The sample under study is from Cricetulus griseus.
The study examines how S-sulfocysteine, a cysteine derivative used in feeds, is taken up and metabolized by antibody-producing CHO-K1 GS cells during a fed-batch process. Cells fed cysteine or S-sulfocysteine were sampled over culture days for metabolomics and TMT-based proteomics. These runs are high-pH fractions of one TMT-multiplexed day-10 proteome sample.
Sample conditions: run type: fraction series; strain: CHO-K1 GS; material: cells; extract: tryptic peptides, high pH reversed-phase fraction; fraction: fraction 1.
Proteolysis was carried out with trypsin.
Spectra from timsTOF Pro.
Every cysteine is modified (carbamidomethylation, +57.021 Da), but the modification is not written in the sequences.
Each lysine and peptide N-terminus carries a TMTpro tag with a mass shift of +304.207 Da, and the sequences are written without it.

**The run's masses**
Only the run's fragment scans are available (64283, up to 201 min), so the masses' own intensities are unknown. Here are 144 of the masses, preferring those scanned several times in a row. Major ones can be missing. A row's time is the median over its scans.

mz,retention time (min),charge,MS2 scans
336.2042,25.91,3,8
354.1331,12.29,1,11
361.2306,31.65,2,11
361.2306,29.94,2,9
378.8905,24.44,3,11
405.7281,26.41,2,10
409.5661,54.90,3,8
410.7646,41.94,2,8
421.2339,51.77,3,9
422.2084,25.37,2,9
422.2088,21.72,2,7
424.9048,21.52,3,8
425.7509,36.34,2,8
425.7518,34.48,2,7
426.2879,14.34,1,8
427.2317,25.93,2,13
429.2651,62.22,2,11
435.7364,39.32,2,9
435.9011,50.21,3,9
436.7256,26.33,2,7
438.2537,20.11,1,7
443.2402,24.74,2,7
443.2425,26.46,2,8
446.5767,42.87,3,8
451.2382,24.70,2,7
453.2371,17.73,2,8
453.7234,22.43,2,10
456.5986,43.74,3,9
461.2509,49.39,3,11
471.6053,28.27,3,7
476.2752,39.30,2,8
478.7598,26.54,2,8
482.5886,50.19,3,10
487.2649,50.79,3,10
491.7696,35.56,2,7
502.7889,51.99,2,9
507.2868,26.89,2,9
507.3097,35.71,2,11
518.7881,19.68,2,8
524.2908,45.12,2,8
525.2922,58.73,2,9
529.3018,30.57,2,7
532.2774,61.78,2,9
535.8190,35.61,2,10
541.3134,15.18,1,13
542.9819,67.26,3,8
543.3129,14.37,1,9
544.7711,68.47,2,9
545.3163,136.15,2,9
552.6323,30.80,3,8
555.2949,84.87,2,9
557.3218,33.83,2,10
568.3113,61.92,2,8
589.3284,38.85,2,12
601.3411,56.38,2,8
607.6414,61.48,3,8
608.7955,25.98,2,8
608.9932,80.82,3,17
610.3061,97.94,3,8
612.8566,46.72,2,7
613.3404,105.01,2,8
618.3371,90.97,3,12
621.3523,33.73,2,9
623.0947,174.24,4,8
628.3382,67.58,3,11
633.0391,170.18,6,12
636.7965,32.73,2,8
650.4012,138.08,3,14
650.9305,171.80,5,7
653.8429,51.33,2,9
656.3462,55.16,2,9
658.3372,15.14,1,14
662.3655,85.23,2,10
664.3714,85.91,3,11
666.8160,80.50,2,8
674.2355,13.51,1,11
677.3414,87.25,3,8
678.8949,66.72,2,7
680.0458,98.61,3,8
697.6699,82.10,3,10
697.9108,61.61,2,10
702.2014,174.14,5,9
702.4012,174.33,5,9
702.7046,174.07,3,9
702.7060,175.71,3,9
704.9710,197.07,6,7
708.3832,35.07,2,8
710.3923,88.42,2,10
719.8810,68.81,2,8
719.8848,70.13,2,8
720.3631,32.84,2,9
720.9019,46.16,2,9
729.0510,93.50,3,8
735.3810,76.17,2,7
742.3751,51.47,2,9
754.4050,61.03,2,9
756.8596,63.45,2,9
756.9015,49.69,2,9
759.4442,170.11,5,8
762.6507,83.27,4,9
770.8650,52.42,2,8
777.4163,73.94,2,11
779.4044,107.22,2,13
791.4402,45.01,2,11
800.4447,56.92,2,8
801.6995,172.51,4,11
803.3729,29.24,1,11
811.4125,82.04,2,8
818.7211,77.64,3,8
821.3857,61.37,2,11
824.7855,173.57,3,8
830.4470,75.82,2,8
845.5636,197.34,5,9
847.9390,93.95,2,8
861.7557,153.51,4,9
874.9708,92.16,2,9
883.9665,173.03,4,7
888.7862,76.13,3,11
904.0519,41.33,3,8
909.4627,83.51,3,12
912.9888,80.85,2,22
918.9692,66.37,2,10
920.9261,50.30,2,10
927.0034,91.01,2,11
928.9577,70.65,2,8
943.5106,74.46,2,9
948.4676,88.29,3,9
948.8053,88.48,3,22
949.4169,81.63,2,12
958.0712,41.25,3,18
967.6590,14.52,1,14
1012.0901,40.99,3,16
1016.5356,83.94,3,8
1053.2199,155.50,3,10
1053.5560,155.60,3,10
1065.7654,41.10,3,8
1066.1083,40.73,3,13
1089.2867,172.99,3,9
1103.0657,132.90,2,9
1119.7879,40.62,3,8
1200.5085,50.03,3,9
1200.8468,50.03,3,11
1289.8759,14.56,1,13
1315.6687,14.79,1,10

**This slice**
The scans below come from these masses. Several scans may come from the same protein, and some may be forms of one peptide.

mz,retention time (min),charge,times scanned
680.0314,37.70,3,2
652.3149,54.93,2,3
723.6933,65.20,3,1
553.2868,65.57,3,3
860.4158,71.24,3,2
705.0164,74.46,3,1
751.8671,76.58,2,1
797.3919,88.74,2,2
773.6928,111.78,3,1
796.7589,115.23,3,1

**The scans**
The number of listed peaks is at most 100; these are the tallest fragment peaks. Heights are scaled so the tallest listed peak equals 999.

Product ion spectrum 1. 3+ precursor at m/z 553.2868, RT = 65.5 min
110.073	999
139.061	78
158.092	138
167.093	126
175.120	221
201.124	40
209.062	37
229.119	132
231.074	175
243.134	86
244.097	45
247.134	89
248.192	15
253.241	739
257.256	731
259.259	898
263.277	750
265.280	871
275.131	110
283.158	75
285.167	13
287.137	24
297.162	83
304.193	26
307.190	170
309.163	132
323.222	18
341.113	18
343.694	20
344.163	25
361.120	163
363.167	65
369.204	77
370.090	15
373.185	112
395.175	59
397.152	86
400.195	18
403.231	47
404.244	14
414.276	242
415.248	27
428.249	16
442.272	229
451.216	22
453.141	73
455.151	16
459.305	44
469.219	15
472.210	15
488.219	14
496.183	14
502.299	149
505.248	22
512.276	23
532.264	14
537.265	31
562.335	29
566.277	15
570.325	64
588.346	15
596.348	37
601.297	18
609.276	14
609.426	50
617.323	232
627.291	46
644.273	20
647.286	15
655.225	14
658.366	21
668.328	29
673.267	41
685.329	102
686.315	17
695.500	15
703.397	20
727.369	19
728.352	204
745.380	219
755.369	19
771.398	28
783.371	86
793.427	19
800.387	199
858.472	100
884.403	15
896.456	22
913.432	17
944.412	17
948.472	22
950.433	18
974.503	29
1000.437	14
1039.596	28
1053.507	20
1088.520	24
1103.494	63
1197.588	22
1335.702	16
Ranking:
#1 HQDDLQDVVER - 0.99
Source protein: Deoxyribonuclease TATDN1 (A0A8C2LS11)
Interpreted peaks:
y1: 175.120
y3: 403.231
y4: 502.299
y5: 617.323
y5++: 309.163
y6: 745.380
y7: 858.472
y9: 1088.520
b1: 442.272
b2: 570.325
b4: 800.387
y1-NH3: 158.092
y2-NH3: 287.137
y6-H2O: 727.369
y6-NH3: 728.352
b3-NH3: 668.328
b4-NH3: 783.371
b5-NH3: 896.456
a1: 414.276
Imm-H: 110.073

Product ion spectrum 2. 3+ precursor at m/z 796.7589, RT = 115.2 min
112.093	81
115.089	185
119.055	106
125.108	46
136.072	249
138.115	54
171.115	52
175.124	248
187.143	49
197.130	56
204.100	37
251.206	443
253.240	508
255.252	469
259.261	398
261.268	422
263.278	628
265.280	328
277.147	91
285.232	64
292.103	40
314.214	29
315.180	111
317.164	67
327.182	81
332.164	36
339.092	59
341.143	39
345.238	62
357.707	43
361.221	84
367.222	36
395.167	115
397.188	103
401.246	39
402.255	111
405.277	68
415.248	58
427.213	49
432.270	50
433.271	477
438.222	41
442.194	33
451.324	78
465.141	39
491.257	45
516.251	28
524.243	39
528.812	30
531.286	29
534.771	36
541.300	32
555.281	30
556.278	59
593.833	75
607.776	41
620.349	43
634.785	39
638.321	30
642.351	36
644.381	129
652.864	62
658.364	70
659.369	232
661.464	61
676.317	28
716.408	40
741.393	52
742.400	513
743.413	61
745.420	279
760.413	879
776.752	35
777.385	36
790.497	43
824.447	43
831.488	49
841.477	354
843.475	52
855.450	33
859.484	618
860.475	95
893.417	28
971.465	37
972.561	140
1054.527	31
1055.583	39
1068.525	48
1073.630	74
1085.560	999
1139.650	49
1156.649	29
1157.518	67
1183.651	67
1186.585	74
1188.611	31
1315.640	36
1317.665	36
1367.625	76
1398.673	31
Ranking:
#1 QPETVLTETPQDTIELNR - 0.99
Source protein: Cell division cycle protein 27 homolog (Cdc27, A0A8C2QGW7)
Interpreted peaks:
y4: 531.286
y5: 644.381
y6: 745.420
y9: 1085.560
y10: 1186.585
y11: 1315.640
b1: 433.271
b3: 659.369
b4: 760.413
b5: 859.484
b6: 972.561
b7: 1073.630
y8-NH3: 971.465
y9-NH3: 1068.525
y9-NH3++: 534.771
y12-H2O: 1398.673
b3-NH3: 642.351
b4-H2O: 742.400
b5-H2O: 841.477
a1: 405.277
a5: 831.488
PQD internal: 341.143
TPQD internal: 442.194

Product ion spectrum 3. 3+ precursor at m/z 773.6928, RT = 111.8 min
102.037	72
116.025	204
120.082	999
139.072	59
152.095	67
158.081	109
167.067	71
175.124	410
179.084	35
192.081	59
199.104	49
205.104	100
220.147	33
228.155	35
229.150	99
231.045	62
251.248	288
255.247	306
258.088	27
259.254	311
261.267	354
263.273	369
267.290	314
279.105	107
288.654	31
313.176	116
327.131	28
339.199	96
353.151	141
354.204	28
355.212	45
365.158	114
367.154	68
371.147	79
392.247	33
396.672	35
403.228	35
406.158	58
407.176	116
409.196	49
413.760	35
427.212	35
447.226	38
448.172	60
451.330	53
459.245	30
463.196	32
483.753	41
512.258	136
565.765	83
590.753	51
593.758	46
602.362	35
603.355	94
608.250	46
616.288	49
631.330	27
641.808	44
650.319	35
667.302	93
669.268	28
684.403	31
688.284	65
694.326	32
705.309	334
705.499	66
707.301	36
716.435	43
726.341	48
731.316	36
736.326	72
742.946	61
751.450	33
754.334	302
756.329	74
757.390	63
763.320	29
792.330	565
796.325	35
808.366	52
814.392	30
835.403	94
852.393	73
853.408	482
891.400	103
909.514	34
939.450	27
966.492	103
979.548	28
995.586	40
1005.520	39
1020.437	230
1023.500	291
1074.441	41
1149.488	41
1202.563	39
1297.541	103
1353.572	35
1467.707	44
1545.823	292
Ranking:
#1 SCDSVLGFEEVSPCASDR - 0.99
Source protein: Lymphotoxin B receptor (Ltbr, G3GUL9)
Interpreted peaks:
y5: 608.250
y6: 705.309
y6++: 353.151
y7: 792.330
y7++: 396.672
y8: 891.400
y9: 1020.437
y10: 1149.488
y12: 1353.572
b1: 392.247
b3: 667.302
b4: 754.334
b5: 853.408
b6: 966.492
b7: 1023.500
y6-NH3: 688.284
b4-H2O: 736.326
b5-H2O: 835.403
a4: 726.341
FEE internal: 406.158
LGFE internal: 447.226
Imm-F: 120.082

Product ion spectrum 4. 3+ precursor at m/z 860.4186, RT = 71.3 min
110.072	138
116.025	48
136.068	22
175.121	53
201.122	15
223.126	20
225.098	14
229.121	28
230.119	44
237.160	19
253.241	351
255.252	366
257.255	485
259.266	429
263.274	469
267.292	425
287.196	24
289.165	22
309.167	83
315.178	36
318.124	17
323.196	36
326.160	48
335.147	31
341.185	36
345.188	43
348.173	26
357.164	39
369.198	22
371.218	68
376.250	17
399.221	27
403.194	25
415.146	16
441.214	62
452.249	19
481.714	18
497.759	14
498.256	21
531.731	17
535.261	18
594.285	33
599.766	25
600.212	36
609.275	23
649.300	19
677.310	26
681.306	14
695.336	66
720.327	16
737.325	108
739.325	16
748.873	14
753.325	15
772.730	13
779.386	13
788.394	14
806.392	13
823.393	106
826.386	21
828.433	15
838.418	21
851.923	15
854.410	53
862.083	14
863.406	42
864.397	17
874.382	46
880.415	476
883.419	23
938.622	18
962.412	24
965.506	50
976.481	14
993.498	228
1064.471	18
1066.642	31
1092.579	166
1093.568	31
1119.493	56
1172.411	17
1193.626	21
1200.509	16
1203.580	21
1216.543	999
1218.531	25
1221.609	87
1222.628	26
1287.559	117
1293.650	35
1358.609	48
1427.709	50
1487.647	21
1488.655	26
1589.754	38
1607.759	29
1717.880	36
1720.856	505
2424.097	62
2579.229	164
Ranking:
#1 CETQGLVEAAPGTSHSDTVCR - 0.90
Source protein: Lymphotoxin B receptor (Ltbr, G3GUL9)
Interpreted peaks:
y1: 175.121
y2: 335.147
y4: 535.261
y6: 737.325
y7: 874.382
y9++: 531.731
y10: 1119.493
y11: 1216.543
y12: 1287.559
y13: 1358.609
y14: 1487.647
b2: 594.285
b3: 695.336
b4: 823.393
b5: 880.415
b6: 993.498
b7: 1092.579
b8: 1221.609
y2-NH3: 318.124
y11-H2O++: 599.766
b5-NH3: 863.406
b6-NH3: 976.481
b8-H2O: 1203.580
a6: 965.506
prec-H2O+++: 854.410
GLVE internal: 399.221
Imm-H: 110.072
y14 isotope: 1488.655

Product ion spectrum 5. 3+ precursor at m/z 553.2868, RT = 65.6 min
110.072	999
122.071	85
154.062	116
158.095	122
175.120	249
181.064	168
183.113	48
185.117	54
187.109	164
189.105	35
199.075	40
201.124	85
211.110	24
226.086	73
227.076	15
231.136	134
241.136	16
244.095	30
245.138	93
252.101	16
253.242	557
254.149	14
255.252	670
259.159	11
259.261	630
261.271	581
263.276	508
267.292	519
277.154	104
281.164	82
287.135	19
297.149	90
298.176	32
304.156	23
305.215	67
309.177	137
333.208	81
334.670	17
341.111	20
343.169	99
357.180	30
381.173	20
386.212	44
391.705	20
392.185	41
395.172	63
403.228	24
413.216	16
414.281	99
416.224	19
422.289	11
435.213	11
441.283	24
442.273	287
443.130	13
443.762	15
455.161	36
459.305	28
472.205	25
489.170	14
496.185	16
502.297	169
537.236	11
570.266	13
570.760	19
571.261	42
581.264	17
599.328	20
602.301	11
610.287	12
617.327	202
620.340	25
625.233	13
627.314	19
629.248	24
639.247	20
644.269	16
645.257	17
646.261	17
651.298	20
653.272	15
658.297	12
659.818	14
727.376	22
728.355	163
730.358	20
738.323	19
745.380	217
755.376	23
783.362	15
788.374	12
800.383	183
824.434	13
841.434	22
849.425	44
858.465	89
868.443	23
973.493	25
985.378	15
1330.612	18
Same precursor as scan 1 and at about the same time. The peaks in common include scan 1's b1, b4, y1, y3, y4, y5, y6 and y7.
Ranking:
#1 HQDDLQDVVER - 0.99
Source protein: Deoxyribonuclease TATDN1 (A0A8C2LS11)
Interpreted peaks:
y1: 175.120
y2: 304.156
y3: 403.228
y4: 502.297
y5: 617.327
y6: 745.380
y7: 858.465
y8: 973.493
b1: 442.273
b4: 800.383
y1-NH3: 158.095
y2-NH3: 287.135
y6-H2O: 727.376
y6-NH3: 728.355
y7-NH3: 841.434
b2-NH3++: 277.154
b3-NH3++: 334.670
b4-NH3: 783.362
b4-NH3++: 392.185
b7-NH3++: 570.266
a1: 414.281
QDDL internal: 472.205
Imm-H: 110.072
tag ion: 305.215

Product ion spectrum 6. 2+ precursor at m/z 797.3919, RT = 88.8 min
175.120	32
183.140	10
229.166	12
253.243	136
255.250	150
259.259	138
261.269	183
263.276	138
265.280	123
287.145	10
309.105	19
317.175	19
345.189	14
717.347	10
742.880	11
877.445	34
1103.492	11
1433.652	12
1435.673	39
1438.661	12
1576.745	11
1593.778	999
Ranking:
#1 WEAADLGNEER - 0.80
#2 anything else - 0.20
Source protein: Small acidic protein (C3H11orf58, A0A3L7HU95), if the peptide is right
Interpreted peaks:
y1: 175.120
y6: 717.347
y10: 1103.492
b5: 877.445
prec: 1593.778

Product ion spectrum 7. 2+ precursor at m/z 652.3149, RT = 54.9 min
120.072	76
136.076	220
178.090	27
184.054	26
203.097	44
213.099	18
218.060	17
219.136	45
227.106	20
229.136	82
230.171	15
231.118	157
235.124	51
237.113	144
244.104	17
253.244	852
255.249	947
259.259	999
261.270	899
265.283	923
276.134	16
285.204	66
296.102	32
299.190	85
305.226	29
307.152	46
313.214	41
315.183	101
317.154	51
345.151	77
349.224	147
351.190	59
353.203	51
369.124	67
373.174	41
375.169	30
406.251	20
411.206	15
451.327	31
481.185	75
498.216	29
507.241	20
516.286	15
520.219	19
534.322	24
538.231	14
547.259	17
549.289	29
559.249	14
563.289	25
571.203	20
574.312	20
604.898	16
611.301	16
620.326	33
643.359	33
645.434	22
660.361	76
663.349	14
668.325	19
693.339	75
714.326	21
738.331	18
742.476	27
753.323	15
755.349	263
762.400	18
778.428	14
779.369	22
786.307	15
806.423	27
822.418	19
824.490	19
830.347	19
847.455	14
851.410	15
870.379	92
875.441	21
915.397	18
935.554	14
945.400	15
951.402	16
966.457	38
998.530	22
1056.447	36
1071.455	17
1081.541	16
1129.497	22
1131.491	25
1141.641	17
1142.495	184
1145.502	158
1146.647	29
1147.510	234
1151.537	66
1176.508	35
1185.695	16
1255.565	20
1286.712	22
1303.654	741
Ranking:
#1 EDSGICYR - 0.90
Source protein: ATP-dependent RNA helicase DHX33 (A0A8C2MXZ8)
Interpreted peaks:
y3: 498.216
y4: 611.301
y5: 668.325
y6: 755.349
y7: 870.379
b2: 549.289
b4: 693.339
b5: 806.423
b6: 966.457
y3-NH3: 481.185
y6-NH3: 738.331
a5: 778.428
Imm-Y: 136.076

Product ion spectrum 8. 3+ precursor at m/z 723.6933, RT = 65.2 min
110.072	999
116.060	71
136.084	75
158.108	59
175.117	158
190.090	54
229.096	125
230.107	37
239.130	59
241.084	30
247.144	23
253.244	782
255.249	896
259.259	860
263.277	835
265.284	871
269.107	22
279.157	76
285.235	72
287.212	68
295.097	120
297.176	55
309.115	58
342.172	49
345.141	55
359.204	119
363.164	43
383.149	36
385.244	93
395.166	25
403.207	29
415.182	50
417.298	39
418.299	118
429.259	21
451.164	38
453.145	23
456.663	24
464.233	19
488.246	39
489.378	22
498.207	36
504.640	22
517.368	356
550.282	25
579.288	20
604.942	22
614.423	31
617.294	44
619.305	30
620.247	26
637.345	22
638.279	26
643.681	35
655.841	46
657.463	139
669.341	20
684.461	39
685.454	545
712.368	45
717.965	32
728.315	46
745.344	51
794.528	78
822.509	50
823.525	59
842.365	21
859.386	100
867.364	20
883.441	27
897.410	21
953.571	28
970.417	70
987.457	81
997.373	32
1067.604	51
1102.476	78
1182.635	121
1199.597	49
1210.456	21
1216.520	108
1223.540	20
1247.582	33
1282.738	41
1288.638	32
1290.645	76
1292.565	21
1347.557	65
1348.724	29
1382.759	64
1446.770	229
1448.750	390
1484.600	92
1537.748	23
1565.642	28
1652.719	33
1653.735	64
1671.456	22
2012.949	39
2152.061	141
Ranking:
#1 IVPAHMNDQNQEEPSR - 0.99
Source protein: Mannosyltransferase (Alg9, A0A8C2MBQ4)
Interpreted peaks:
y1: 175.117
y3: 359.204
y4: 488.246
y5: 617.294
y6: 745.344
y7: 859.386
y8: 987.457
y9: 1102.476
y10: 1216.520
y11: 1347.557
y12: 1484.600
y14: 1652.719
b1: 418.299
b2: 517.368
b3: 614.423
b4: 685.454
b5: 822.509
b6: 953.571
b7: 1067.604
b8: 1182.635
b9++: 655.841
y3-NH3: 342.172
y6-NH3: 728.315
y7-NH3: 842.365
y8-NH3: 970.417
b13-NH3++: 897.410
a2: 489.378
a4: 657.463
HMN internal: 383.149
Imm-H: 110.072
y14 isotope: 1653.735

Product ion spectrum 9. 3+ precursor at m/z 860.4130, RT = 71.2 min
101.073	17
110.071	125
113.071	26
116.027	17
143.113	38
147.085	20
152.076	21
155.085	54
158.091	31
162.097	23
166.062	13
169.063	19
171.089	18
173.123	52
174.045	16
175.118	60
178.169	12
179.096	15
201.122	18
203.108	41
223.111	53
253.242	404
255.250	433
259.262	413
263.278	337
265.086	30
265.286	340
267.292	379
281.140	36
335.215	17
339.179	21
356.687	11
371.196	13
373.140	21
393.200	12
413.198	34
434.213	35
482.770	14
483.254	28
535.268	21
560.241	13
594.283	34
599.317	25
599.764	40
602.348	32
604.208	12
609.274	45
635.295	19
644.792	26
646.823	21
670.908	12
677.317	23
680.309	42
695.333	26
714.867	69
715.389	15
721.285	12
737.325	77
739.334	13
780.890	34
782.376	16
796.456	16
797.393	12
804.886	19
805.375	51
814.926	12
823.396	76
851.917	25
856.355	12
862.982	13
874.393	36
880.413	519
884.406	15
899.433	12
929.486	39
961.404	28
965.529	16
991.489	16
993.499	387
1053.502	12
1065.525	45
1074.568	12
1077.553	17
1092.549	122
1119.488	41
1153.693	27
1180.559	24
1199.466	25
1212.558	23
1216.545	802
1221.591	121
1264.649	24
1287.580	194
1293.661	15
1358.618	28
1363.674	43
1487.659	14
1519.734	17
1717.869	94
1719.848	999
Same precursor as scan 4 and at about the same time. Recurring here: that scan's y4, y6, y7, y10, y11, y12, y13 and y14.
Ranking:
#1 CETQGLVEAAPGTSHSDTVCR - 0.99
Source protein: Lymphotoxin B receptor (Ltbr, G3GUL9)
Interpreted peaks:
y1: 175.118
y3: 434.213
y4: 535.268
y6: 737.325
y7: 874.393
y8: 961.404
y10: 1119.488
y10++: 560.241
y11: 1216.545
y12: 1287.580
y13: 1358.618
y14: 1487.659
b2: 594.283
b3: 695.333
b4: 823.396
b5: 880.413
b6: 993.499
b7: 1092.549
b8: 1221.591
b10: 1363.674
y1-NH3: 158.091
y11-H2O++: 599.764
y12-H2O++: 635.295
b3-H2O: 677.317
b4-H2O: 805.375
b7-H2O: 1074.568
Imm-H: 110.071

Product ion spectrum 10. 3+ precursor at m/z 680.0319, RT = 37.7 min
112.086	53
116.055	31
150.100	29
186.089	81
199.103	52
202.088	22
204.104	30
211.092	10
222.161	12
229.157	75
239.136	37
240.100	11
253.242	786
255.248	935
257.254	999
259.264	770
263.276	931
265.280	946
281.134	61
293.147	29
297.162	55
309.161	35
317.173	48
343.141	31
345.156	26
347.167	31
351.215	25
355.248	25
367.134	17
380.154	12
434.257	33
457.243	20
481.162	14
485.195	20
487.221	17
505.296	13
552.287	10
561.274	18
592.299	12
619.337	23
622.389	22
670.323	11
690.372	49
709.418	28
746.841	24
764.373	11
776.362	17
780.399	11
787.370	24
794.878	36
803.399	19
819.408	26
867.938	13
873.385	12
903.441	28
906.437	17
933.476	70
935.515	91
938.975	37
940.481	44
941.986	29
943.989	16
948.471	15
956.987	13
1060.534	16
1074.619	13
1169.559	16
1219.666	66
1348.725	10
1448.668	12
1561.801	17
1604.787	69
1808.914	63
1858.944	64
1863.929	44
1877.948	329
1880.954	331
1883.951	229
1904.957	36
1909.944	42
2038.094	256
Ranking:
#1 EAGGAEQRPESGNK - 0.90
Source protein: Mannosyltransferase (Alg9, A0A8C2MBQ4)
Interpreted peaks:
y3: 622.389
y4: 709.418
y6: 935.515
y8: 1219.666
y9: 1348.725
b1: 434.257
b2: 505.296
b4: 619.337
b5: 690.372
b6: 819.408
b8++: 552.287
b9-NH3++: 592.299
prec: 2038.094
Imm-R-NH3: 112.086

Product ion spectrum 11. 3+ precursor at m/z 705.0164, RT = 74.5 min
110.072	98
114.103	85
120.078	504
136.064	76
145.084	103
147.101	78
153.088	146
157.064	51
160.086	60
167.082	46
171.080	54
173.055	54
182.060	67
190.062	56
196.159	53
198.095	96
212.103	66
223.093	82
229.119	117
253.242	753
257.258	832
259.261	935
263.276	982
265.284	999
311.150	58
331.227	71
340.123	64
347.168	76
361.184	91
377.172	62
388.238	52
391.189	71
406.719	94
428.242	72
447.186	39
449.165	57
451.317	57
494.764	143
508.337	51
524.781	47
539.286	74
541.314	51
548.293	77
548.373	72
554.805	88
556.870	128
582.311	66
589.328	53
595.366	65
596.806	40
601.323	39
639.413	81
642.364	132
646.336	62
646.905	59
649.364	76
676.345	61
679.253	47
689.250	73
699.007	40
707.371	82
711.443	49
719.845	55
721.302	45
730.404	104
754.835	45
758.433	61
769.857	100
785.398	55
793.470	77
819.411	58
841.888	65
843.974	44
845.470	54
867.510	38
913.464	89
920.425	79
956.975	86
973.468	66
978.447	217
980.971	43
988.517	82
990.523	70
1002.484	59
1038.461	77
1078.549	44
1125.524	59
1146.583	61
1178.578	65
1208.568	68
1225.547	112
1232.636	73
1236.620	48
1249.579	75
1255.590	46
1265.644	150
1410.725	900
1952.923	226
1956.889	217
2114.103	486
Ranking:
#1 ENQEDGFPMHDGK at M+1 - 0.40
#2 anything else - 0.60
Source protein: heme oxygenase (biliverdin-producing) (H671_7g18653, A0A061HW86), if the peptide is right
Interpreted peaks:
y1: 451.317
y2: 508.337
y6: 988.517
y6++: 494.764
y8++: 596.806
b2: 548.293
b5: 920.425
prec-NH3+++: 699.007
Imm-H: 110.072
Imm-F: 120.078

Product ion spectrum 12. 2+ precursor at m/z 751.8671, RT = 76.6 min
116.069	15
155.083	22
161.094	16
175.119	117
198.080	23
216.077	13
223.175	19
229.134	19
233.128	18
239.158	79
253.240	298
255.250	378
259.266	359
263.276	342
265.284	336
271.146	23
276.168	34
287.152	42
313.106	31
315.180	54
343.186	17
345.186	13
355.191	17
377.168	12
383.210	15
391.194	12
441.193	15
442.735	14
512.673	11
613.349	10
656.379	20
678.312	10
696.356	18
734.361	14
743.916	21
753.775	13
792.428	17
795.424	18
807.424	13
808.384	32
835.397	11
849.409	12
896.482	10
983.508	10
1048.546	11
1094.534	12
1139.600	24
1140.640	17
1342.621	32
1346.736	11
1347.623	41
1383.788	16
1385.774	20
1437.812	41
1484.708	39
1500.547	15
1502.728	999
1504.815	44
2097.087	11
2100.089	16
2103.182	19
Ranking:
#1 FEDVTSEDTR - 0.90
Source protein: ATP-dependent RNA helicase DHX33 (A0A8C2MXZ8)
Interpreted peaks:
y1: 175.119
y2: 276.168
y3: 391.194
b3: 696.356
b4: 795.424
b5: 896.482
b6: 983.508
b7-H2O: 1094.534
prec: 1502.728

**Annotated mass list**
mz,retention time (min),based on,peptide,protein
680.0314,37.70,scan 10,EAGGAEQRPESGNK,Alg9
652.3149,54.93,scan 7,EDSGICYR,ATP-dependent RNA helicase DHX33 (A0A8C2MXZ8)
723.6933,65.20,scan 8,IVPAHMNDQNQEEPSR,Alg9
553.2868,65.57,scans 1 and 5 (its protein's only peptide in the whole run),HQDDLQDVVER,Deoxyribonuclease TATDN1 (A0A8C2LS11) (rests on one peptide)
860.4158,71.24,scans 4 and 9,CETQGLVEAAPGTSHSDTVCR,Ltbr
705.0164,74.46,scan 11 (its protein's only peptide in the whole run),ENQEDGFPMHDGK at M+1 (only a guess),"heme oxygenase (biliverdin-producing) (A0A061HW86), if the peptide is right (rests on one peptide)"
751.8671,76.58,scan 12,FEDVTSEDTR,ATP-dependent RNA helicase DHX33 (A0A8C2MXZ8)
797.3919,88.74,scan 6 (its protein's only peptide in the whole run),WEAADLGNEER (uncertain),"C3H11orf58, if the peptide is right (rests on one peptide)"
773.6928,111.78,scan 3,SCDSVLGFEEVSPCASDR,Ltbr
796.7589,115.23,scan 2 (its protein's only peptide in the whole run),QPETVLTETPQDTIELNR,Cdc27 (rests on one peptide)

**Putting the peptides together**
- Scans 3, 4 and 9: 2 peptides of Lymphotoxin B receptor (Ltbr, G3GUL9). These scans cover residues 102-119 and 190-210 of its 412 residues.
- Scans 7 and 12: 2 peptides of ATP-dependent RNA helicase DHX33 (A0A8C2MXZ8). These scans cover residues 151-160 and 403-410 of its 701 residues.
- Scans 8 and 10: 2 peptides of Mannosyltransferase (Alg9, A0A8C2MBQ4). These scans cover residues 42-55 and 517-532 of its 628 residues.